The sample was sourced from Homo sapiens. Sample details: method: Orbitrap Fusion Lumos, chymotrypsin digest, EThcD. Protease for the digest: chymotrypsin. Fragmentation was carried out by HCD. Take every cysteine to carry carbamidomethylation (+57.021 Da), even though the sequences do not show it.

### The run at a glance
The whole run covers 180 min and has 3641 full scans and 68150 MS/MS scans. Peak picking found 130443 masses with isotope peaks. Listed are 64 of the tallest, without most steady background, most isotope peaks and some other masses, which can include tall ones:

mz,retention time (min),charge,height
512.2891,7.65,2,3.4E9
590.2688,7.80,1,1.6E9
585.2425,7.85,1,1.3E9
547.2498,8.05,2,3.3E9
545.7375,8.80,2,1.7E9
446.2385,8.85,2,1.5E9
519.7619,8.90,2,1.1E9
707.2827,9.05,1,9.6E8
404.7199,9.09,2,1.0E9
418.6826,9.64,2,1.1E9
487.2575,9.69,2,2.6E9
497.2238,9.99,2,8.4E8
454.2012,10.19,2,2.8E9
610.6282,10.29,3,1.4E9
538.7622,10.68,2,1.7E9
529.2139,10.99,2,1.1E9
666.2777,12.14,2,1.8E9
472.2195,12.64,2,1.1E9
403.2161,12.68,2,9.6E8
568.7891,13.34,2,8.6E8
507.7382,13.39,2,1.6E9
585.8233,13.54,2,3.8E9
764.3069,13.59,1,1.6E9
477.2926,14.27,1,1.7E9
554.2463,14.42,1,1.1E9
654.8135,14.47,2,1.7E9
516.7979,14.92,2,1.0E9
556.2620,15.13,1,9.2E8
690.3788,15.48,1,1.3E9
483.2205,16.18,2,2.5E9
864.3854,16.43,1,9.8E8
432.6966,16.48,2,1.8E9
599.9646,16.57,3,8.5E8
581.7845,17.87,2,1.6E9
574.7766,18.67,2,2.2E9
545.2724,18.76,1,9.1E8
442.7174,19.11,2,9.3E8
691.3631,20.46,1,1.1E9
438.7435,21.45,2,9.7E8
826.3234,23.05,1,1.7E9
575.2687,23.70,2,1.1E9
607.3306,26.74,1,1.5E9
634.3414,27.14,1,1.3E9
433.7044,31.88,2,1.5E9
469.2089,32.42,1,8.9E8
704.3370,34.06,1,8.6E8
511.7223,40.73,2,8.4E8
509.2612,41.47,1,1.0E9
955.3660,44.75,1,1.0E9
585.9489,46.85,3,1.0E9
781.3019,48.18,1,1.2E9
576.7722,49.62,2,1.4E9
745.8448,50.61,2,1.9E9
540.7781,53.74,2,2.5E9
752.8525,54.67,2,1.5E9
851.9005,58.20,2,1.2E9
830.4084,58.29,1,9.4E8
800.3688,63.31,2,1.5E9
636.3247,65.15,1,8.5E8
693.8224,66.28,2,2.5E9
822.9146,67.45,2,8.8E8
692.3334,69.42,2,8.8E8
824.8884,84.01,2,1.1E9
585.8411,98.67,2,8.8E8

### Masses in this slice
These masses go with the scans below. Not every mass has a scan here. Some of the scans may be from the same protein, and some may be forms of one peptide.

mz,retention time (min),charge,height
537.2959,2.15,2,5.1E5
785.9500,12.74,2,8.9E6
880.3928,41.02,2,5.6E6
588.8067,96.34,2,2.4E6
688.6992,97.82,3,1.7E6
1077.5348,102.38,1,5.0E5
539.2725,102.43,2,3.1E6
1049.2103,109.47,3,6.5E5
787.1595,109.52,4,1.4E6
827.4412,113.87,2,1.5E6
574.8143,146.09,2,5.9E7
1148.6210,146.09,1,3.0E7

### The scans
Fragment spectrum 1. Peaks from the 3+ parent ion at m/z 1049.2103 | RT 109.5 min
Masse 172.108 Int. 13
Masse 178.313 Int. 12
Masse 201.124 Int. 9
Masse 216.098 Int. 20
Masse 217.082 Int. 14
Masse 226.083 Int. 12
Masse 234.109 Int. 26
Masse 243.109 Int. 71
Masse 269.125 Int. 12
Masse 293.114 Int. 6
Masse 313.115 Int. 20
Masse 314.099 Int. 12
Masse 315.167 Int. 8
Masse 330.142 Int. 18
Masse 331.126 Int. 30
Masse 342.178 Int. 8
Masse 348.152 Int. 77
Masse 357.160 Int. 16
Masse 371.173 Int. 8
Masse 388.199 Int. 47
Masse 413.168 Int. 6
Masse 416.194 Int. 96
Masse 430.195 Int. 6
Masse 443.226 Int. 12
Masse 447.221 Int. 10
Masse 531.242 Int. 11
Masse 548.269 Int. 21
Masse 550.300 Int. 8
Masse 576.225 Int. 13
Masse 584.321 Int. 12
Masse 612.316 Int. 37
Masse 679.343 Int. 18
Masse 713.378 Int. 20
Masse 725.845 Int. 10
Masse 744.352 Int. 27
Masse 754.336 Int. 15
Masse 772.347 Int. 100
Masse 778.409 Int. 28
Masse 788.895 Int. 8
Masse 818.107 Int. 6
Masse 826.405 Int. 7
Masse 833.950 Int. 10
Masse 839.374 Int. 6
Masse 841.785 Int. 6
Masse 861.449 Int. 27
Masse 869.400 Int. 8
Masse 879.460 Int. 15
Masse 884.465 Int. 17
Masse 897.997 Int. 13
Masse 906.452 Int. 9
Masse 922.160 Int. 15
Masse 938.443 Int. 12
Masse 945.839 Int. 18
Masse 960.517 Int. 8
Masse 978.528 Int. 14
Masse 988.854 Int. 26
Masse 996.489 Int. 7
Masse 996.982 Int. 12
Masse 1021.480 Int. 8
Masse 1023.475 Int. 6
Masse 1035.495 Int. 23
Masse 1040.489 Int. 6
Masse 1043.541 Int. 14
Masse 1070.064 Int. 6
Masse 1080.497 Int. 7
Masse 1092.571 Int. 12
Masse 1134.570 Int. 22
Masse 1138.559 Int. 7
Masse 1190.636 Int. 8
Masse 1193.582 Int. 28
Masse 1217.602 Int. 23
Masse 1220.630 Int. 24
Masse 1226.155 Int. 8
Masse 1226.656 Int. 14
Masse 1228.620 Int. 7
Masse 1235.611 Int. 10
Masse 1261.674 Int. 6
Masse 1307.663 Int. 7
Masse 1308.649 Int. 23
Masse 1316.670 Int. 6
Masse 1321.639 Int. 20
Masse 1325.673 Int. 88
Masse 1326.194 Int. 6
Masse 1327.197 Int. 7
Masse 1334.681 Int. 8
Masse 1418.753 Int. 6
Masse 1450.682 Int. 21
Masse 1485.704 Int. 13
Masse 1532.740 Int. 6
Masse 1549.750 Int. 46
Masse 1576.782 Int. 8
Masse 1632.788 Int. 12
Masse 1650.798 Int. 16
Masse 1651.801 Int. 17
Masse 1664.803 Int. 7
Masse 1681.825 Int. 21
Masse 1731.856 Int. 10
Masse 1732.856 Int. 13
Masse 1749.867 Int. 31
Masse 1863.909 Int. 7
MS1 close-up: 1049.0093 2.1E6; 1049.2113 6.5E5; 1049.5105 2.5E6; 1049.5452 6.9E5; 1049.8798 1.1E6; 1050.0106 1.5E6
Best candidate: RAKEELERQAVDQIKSQEQLAAELAEY
Chance of being right: 90%
Next best: nothing close
What each peak is:
mz,ion
713.378,b12²⁺
833.950,b14²⁺ +QI
897.997,b15²⁺ +K
1070.064,b18²⁺ +SQE
1190.636,b20²⁺ +QL
1226.155,b21²⁺ +A
1261.674,b22²⁺ +A
1326.194,b23²⁺ +E
293.114,y2-H2O
1043.541,p-NH3³⁺
1226.656,b21²⁺ M+1

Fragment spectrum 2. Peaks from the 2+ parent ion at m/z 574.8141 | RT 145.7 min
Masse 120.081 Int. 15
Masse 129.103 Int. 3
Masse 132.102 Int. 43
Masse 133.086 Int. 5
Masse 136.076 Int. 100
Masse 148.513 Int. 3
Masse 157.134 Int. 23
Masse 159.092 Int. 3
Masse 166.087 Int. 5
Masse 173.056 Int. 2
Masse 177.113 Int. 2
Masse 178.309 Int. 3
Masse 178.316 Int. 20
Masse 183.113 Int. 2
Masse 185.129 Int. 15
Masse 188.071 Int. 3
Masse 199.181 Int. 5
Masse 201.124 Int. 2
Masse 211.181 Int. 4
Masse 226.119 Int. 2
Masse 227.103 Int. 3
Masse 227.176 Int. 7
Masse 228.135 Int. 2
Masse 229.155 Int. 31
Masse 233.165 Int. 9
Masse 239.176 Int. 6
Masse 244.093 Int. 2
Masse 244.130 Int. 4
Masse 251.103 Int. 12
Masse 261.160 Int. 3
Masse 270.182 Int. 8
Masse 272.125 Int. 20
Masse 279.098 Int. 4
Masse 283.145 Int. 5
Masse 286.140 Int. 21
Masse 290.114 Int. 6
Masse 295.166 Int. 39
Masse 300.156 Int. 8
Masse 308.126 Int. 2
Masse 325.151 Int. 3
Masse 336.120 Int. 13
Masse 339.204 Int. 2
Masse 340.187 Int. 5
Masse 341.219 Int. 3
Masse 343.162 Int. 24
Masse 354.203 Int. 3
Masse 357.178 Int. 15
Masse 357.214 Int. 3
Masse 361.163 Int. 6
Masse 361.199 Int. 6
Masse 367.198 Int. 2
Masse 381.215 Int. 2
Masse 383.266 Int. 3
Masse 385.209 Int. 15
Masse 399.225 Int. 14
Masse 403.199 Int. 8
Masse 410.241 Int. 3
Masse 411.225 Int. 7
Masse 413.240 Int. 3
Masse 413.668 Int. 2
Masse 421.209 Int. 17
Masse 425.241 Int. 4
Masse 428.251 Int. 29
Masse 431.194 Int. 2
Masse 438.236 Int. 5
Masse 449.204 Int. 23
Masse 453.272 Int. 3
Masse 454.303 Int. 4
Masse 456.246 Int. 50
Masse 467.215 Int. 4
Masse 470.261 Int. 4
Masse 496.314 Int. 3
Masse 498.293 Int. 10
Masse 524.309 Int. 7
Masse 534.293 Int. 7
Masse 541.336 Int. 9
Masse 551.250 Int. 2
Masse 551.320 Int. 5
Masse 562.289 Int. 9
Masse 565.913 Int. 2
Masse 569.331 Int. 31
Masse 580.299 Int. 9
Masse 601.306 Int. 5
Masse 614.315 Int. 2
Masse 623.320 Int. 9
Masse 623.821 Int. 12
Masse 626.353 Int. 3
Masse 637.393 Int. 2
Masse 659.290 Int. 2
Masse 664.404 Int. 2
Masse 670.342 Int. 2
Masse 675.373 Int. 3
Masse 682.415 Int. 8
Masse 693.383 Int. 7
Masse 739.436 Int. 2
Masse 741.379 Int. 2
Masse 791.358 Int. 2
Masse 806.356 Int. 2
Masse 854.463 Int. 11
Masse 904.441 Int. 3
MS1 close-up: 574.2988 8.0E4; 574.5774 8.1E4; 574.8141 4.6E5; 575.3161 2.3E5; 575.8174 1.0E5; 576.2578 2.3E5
Best candidate: LGVDALGLN[+0.9840]IY
Chance of being right: 99%
Next best: nothing close
What each peak is:
mz,ion
295.166,y2 +IY
580.299,y5 +GLN[+0.9840]
693.383,y6 +L
270.182,b3 +LGV
385.209,b4 +D
456.246,b5 +A
569.331,b6 +L
626.353,b7 +G
739.436,b8 +L
854.463,b9 +N[+0.9840]
367.198,b4-H2O
438.236,b5-H2O
551.320,b6-H2O
357.214,a4
428.251,a5
541.336,a6
272.125,GVD internal
286.140,VDA internal
343.162,GVDA internal
399.225,VDAL internal
136.076,imm Y
Another precursor seems to contribute: ALDGVILGDYL (2+, m/z 574.81): y1 132.102, b2 185.129, b3 300.156, b4 357.178, y4 467.215, b7 682.415

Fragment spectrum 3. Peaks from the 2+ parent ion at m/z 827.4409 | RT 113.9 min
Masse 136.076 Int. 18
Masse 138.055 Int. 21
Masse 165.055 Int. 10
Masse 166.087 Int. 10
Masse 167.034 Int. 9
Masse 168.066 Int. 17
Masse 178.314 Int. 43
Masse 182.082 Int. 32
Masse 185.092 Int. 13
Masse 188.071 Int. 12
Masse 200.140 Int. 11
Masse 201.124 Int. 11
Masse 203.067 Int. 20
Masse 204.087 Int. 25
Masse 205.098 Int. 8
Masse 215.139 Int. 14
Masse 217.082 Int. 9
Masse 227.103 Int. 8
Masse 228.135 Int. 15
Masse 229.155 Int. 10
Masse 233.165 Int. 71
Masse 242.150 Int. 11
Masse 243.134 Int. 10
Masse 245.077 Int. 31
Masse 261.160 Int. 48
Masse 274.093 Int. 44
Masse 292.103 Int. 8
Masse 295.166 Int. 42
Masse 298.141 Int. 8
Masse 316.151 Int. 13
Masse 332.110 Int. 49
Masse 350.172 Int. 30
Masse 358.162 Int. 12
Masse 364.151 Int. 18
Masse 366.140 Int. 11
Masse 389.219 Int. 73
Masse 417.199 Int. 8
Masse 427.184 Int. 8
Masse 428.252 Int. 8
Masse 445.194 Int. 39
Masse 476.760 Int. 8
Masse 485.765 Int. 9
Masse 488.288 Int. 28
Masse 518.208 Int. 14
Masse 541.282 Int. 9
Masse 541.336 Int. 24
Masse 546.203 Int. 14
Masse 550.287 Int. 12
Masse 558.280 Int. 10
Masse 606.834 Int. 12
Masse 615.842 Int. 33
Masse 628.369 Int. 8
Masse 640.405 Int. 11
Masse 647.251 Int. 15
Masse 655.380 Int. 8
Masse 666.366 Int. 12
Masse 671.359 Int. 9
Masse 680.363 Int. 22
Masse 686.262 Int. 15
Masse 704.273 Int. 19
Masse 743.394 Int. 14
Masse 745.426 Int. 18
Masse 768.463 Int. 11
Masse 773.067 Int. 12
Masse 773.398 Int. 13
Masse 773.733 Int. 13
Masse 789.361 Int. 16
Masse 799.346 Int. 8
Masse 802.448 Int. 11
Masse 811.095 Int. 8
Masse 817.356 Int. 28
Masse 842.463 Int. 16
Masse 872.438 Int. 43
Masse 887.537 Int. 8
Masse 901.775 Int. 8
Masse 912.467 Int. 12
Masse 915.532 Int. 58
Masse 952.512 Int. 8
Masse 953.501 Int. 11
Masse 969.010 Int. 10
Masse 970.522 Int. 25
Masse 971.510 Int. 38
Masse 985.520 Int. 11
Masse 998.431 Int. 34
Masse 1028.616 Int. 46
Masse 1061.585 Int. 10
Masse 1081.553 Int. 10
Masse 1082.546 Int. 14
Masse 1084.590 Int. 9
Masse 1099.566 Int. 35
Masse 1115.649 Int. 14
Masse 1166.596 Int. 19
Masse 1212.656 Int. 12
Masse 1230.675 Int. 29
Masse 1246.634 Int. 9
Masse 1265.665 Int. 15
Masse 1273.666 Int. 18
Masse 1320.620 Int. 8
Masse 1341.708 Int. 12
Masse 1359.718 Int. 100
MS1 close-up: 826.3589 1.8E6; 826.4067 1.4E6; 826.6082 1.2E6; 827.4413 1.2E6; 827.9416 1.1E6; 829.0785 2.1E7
Best candidate: FLQVKEGILSDEIY
Chance of being right: 99%
Next best: nothing close
What each peak is:
mz,ion
182.082,y1 +Y
295.166,y2 +I
1166.596,y10
1265.665,y11 +V
261.160,b2 +FL
389.219,b3 +Q
488.288,b4 +V
745.426,b6 +KE
802.448,b7 +G
915.532,b8 +I
1028.616,b9 +L
1115.649,b10 +S
1230.675,b11 +D
615.842,b11²⁺
1359.718,b12 +E
680.363,b12²⁺
1212.656,b11-H2O
606.834,b11-H2O²⁺
1341.708,b12-H2O
671.359,b12-H2O²⁺
233.165,a2
887.537,a8
298.141,LSD-H2O internal
316.151,LSD internal
332.110,SDE internal
358.162,DEI internal
428.252,KEGI internal
445.194,LSDE internal
136.076,imm Y

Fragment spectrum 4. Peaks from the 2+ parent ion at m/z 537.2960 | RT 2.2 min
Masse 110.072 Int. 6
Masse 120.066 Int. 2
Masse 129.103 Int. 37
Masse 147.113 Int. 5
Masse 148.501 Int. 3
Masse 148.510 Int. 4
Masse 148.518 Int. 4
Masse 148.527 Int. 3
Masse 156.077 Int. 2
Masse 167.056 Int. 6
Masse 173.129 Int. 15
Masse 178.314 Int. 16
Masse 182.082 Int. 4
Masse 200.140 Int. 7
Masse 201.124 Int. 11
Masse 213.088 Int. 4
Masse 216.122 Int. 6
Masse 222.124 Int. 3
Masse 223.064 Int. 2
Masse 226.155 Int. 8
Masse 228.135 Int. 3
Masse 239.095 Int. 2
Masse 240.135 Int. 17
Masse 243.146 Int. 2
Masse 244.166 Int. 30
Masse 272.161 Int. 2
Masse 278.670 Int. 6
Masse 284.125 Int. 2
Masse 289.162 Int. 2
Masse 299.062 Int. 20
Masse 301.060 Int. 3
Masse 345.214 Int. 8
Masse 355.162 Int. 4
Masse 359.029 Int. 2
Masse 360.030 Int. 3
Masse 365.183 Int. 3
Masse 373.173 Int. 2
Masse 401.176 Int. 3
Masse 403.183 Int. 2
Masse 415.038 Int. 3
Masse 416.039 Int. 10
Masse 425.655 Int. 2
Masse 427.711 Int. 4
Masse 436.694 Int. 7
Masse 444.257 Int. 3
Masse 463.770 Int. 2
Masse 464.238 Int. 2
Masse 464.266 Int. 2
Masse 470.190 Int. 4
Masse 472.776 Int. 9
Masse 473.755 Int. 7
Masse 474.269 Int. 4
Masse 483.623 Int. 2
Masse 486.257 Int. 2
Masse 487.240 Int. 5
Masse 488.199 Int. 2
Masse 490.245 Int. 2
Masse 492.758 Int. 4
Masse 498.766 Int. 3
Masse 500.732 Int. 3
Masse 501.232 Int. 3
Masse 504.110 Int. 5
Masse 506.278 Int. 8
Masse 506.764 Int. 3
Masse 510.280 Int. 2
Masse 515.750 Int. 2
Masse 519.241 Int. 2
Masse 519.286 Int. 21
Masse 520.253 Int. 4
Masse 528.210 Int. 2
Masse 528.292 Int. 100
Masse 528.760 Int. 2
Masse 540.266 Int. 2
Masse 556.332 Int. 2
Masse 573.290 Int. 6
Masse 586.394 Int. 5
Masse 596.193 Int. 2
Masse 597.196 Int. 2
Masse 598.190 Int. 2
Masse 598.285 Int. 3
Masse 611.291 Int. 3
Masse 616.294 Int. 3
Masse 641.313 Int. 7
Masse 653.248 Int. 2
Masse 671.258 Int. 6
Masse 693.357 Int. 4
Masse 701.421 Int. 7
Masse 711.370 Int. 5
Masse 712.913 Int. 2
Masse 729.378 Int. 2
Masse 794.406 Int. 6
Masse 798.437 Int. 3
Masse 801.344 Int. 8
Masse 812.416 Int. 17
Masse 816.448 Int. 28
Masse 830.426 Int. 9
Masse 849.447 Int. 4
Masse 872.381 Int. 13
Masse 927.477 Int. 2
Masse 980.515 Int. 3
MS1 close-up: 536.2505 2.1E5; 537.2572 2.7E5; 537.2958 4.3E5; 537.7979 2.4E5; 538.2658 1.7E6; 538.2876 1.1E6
Best candidate: EKDDKLTPK
Chance of being right: 99%
Next best: nothing close
What each peak is:
mz,ion
147.113,y1 +K
244.166,y2 +P
345.214,y3 +T
586.394,y5 +KL
701.421,y6 +D
816.448,y7 +D
472.776,y8²⁺ +K
373.173,b3 +EKD
488.199,b4 +D
616.294,b5 +K
729.378,b6 +L
830.426,b7 +T
927.477,b8 +P
129.103,y1-H2O
226.155,y2-H2O
798.437,y7-H2O
463.770,y8-H2O²⁺
464.266,y8-NH3²⁺
240.135,b2-H2O
355.162,b3-H2O
470.190,b4-H2O
598.285,b5-H2O
711.370,b6-H2O
812.416,b7-H2O
528.292,p-H2O²⁺

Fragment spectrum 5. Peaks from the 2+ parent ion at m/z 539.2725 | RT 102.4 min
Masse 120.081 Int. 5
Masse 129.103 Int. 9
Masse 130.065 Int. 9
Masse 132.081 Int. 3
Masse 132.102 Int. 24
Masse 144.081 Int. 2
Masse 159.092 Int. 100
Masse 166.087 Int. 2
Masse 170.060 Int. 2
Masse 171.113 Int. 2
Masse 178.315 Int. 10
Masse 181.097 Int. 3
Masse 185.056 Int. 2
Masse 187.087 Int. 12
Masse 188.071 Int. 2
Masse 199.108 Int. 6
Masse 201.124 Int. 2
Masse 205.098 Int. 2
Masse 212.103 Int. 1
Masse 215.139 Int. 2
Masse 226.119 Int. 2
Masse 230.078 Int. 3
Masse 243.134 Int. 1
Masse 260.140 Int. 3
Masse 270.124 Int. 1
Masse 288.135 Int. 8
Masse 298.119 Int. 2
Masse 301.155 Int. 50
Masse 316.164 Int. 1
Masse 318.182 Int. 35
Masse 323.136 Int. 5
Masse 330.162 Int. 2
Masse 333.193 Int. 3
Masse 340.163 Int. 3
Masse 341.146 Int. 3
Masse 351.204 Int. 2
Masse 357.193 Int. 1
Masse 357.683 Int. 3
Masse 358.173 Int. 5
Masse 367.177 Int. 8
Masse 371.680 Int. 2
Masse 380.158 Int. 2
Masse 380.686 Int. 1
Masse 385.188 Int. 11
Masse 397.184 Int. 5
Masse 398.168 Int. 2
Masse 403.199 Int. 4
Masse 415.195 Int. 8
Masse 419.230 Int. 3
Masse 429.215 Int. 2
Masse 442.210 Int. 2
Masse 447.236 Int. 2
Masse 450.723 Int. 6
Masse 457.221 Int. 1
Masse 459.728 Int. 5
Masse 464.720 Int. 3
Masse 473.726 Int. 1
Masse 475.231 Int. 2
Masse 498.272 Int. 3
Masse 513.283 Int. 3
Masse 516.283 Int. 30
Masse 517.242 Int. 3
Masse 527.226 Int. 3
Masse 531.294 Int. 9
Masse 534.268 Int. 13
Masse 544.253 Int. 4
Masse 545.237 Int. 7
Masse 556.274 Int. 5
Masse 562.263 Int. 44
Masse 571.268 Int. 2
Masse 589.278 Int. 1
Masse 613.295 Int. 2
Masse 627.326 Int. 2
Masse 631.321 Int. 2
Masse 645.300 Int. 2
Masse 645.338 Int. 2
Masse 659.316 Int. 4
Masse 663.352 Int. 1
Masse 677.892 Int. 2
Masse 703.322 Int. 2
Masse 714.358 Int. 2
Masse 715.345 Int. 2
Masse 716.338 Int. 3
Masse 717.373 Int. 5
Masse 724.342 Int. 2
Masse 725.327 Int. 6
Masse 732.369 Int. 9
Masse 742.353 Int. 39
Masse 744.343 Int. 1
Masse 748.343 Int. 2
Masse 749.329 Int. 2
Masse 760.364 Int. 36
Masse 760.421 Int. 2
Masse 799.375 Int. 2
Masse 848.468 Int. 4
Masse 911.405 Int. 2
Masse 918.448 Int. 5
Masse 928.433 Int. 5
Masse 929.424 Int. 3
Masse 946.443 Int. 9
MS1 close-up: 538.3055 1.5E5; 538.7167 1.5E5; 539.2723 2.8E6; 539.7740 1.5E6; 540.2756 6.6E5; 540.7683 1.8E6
Best candidate: DNKGFPTWL
Chance of being right: 99%
Next best: nothing close
What each peak is:
mz,ion
132.102,y1 +L
318.182,y2 +W
419.230,y3 +T
516.283,y4 +P
663.352,y5 +F
848.468,y7 +KG
230.078,b2 +DN
358.173,b3 +K
415.195,b4 +G
562.263,b5 +F
659.316,b6 +P
330.162,b6²⁺
760.364,b7 +T
380.686,b7²⁺
946.443,b8 +W
473.726,b8²⁺
498.272,y4-H2O
645.338,y5-H2O
340.163,b3-H2O
341.146,b3-NH3
397.184,b4-H2O
398.168,b4-NH3
544.253,b5-H2O
545.237,b5-NH3
742.353,b7-H2O
371.680,b7-H2O²⁺
928.433,b8-H2O
929.424,b8-NH3
464.720,b8-H2O²⁺
534.268,a5
631.321,a6
732.369,a7
918.448,a8
171.113,PT-CO internal
181.097,PT-H2O internal
199.108,PT internal
205.098,GF internal
260.140,TW-CO internal
270.124,TW-H2O internal
288.135,TW internal
333.193,KGF internal
367.177,PTW-H2O internal
385.188,PTW internal
403.199,GFPT internal
447.236,NKGF internal
120.081,imm F
159.092,imm W

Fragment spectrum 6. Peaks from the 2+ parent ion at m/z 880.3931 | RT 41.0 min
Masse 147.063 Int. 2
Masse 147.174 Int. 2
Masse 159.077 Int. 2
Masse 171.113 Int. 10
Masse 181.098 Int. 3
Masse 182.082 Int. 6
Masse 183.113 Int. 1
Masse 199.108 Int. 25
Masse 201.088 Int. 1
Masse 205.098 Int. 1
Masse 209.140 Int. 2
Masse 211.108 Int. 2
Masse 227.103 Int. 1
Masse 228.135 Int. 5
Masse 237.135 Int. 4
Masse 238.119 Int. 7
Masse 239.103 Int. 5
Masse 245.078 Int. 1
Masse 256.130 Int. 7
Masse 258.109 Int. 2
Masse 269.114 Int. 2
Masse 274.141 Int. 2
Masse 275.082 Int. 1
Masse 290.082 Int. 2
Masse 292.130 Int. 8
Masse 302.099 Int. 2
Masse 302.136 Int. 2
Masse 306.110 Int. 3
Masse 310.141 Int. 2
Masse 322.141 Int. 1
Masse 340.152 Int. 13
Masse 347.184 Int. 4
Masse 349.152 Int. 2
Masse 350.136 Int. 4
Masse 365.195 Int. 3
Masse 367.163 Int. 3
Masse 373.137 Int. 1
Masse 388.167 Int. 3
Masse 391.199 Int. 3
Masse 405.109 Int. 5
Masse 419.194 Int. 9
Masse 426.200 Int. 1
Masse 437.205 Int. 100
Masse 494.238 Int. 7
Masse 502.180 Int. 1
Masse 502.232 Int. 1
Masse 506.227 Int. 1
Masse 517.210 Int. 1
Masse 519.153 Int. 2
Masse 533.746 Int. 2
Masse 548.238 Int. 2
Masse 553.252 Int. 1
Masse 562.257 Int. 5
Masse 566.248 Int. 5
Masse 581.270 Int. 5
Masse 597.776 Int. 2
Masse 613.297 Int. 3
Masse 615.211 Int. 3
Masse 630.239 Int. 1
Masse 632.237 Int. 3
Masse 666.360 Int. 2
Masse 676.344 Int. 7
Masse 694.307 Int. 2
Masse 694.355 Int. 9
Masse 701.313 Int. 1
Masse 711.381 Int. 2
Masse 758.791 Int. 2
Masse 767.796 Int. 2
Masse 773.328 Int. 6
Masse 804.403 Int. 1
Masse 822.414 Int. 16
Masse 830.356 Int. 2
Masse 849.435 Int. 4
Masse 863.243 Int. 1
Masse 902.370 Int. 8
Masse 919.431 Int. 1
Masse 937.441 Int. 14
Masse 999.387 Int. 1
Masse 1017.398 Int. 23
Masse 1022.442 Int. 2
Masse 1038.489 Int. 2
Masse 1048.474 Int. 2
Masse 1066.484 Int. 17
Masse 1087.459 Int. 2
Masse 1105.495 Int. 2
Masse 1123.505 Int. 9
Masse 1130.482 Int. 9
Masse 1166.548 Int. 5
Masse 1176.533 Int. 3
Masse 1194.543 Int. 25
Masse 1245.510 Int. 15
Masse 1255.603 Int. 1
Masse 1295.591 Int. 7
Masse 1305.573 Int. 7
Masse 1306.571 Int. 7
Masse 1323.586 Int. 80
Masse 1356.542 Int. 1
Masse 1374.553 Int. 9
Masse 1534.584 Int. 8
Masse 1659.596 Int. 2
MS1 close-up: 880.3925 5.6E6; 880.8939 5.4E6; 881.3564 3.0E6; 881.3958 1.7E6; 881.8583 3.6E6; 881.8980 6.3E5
Best candidate: HVQESLQDEGAEPTGY
Chance of being right: 99%
Next best: nothing close
What each peak is:
mz,ion
182.082,y1 +Y
239.103,y2 +G
340.152,y3 +T
437.205,y4 +P
566.248,y5 +E
694.307,y7 +GA
237.135,b2 +HV
365.195,b3 +Q
494.238,b4 +E
581.270,b5 +S
694.355,b6 +L
822.414,b7 +Q
937.441,b8 +D
1066.484,b9 +E
533.746,b9²⁺
1123.505,b10 +G
562.257,b10²⁺
1194.543,b11 +A
597.776,b11²⁺
1323.586,b12 +E
322.141,y3-H2O
419.194,y4-H2O
548.238,y5-H2O
347.184,b3-H2O
676.344,b6-H2O
804.403,b7-H2O
919.431,b8-H2O
1048.474,b9-H2O
1105.495,b10-H2O
553.252,b10-H2O²⁺
1176.533,b11-H2O
1305.573,b12-H2O
1306.571,b12-NH3
209.140,a2
666.360,a6
1038.489,a9
1166.548,a11
1295.591,a12
159.077,TG internal
171.113,PT-CO internal
181.098,PT-H2O internal
199.108,PT internal
201.088,AE internal
227.103,EP internal
228.135,VQ internal
238.119,PTG-H2O internal
245.078,DE internal
256.130,PTG internal
258.109,QE internal
302.099,DEG internal
373.137,QDE internal

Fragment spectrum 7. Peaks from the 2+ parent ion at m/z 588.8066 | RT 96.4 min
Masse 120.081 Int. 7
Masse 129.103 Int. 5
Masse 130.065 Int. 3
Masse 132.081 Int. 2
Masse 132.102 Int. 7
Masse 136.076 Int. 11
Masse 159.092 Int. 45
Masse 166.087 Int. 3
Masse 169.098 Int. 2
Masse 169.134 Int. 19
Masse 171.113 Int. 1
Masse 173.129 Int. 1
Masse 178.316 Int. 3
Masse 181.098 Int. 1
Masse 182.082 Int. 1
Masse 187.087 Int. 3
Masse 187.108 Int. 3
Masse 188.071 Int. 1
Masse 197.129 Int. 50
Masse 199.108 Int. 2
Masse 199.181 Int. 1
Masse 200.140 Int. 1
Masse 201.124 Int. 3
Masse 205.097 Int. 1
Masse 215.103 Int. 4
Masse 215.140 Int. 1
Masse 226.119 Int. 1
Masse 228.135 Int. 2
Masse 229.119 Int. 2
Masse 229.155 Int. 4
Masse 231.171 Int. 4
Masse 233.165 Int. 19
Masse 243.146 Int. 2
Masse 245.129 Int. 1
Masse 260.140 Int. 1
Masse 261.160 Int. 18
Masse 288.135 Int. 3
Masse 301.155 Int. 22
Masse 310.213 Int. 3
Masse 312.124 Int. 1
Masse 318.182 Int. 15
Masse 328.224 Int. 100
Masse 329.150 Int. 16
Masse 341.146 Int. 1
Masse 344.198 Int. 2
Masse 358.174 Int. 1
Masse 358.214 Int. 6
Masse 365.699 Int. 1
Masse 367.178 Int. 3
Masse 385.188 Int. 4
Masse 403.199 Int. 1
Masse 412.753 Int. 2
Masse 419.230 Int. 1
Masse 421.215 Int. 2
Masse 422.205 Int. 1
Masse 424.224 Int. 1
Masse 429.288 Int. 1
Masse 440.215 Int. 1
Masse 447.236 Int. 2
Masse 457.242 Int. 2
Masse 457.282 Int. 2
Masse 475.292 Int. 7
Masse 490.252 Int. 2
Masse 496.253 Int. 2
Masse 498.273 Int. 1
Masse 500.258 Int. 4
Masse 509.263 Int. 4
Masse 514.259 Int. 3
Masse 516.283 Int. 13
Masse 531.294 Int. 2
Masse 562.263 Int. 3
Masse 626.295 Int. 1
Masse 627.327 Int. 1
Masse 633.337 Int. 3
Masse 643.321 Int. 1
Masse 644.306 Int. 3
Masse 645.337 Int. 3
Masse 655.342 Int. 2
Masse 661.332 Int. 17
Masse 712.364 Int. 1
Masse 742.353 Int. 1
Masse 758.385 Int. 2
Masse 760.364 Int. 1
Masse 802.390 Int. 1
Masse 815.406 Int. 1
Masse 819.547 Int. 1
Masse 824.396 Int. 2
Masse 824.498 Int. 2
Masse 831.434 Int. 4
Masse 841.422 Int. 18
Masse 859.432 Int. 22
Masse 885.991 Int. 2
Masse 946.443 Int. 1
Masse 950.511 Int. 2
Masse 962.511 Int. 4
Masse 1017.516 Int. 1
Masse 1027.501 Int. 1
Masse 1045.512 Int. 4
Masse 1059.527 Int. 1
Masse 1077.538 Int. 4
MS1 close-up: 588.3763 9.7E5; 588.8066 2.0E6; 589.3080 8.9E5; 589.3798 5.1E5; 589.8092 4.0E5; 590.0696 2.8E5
Relative to scan 5, this peptide measures about 99.07 Da heavier. Shared peaks include scan 5's y1, y2, y3 and y4. Moved by the same mass: that scan's b2 to 329.150 (b3 here), b3 to 457.242 (b4 here), b4 to 514.259 (b5 here), b5 to 661.332 (b6 here), b6 to 758.385 (b7 here).
Best candidate: VDNKGFPTWL
Chance of being right: 99%
Next best: nothing close
What each peak is:
mz,ion
132.102,y1 +L
318.182,y2 +W
419.230,y3 +T
516.283,y4 +P
962.511,y8
1077.538,y9 +D
215.103,b2 +VD
329.150,b3 +N
457.242,b4 +K
514.259,b5 +G
661.332,b6 +F
758.385,b7 +P
859.432,b8 +T
1045.512,b9 +W
498.273,y4-H2O
645.337,y5-H2O
831.434,y7-NH3
1059.527,y9-H2O
312.124,b3-NH3
440.215,b4-NH3
496.253,b5-H2O
643.321,b6-H2O
644.306,b6-NH3
841.422,b8-H2O
421.215,b8-H2O²⁺
1027.501,b9-H2O
187.108,a2
633.337,a6
1017.516,a9
358.174,DNK internal
367.178,PTW-H2O internal
385.188,PTW internal
403.199,GFPT internal
447.236,NKGF internal
120.081,imm F
159.092,imm W

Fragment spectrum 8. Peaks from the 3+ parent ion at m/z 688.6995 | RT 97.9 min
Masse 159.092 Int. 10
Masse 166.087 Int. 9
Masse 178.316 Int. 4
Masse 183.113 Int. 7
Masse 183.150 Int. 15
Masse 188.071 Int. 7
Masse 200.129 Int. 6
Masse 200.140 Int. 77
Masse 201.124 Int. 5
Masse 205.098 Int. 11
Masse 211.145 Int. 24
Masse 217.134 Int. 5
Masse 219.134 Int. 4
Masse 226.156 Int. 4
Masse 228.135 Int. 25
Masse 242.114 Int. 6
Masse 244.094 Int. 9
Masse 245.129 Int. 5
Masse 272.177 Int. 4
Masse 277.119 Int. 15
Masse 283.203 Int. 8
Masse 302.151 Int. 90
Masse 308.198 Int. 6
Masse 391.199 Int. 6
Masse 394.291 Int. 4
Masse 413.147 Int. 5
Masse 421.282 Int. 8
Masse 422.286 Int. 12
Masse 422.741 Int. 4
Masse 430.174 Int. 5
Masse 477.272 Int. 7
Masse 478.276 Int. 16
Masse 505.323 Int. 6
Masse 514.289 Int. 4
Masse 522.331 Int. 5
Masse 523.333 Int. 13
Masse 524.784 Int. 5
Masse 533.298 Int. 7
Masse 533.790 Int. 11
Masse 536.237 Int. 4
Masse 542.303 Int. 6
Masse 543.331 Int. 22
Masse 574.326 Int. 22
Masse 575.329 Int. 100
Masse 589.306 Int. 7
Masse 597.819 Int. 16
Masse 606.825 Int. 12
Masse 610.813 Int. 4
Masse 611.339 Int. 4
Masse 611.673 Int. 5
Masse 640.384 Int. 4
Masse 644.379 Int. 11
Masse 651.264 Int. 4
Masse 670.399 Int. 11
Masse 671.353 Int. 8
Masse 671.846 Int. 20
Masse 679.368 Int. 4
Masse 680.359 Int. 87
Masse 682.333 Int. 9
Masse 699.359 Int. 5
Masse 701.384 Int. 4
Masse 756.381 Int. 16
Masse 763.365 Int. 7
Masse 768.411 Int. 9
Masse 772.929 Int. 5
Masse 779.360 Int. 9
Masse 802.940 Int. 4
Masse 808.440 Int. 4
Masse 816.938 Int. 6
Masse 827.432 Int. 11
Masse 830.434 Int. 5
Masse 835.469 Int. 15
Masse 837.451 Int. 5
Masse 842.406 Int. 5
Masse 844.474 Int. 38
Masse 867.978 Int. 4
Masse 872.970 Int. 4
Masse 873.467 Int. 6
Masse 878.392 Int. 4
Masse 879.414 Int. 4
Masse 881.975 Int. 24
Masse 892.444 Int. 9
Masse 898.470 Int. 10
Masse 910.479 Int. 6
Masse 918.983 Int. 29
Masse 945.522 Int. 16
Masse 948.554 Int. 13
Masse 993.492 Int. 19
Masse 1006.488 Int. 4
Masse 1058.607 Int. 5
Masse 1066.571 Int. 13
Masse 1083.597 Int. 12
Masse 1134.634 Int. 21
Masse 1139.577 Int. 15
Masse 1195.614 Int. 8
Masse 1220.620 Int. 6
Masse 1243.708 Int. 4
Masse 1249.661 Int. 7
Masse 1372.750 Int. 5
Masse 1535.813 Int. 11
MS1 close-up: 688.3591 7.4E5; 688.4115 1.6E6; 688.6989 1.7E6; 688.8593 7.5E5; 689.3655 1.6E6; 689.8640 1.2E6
Best candidate: NIYEKDDKLTPKIGFPW
Chance of being right: 99%
Next best: nothing close
What each peak is:
mz,ion
205.098,y1 +W
302.151,y2 +P
844.474,y7
422.741,y7²⁺
945.522,y8 +T
1058.607,y9 +L
772.929,y13²⁺
837.451,y14²⁺ +E
918.983,y15²⁺ +Y
228.135,b2 +NI
391.199,b3 +Y
763.365,b6 +EKD
878.392,b7 +D
1006.488,b8 +K
1220.620,b10 +LT
610.813,b10²⁺
808.440,b14²⁺
881.975,b15²⁺ +F
872.970,b15-H2O²⁺
873.467,b15-NH3²⁺
200.140,a2
536.237,YEKD internal
543.331,PKIGF internal
640.384,PKIGFP internal
159.092,imm W

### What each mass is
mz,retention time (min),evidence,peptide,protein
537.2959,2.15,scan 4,EKDDKLTPK,EZR
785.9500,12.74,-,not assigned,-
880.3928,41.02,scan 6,HVQESLQDEGAEPTGY,EZR
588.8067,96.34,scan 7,VDNKGFPTWL,EZR
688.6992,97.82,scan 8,NIYEKDDKLTPKIGFPW,EZR
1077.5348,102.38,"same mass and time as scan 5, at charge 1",DNKGFPTWL,EZR
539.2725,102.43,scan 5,DNKGFPTWL,EZR
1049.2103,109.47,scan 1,RAKEELERQAVDQIKSQEQLAAELAEY,EZR
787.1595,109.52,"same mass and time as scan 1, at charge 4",RAKEELERQAVDQIKSQEQLAAELAEY,EZR
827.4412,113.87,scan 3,FLQVKEGILSDEIY,EZR
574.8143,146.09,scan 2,LGVDALGLN[+0.9840]IY,EZR (or a close relative)
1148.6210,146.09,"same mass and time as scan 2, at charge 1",LGVDALGLN[+0.9840]IY,EZR (or a close relative)

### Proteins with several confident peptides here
- Scans 1, 2, 3, 4, 5, 6, 7 and 8: 8 peptides of Ezrin (EZR, P15311). These scans cover residues 50-59, 103-116, 218-242, 398-424 and 484-499 of its 586 residues. 1 of the peptides could also come from a close relative.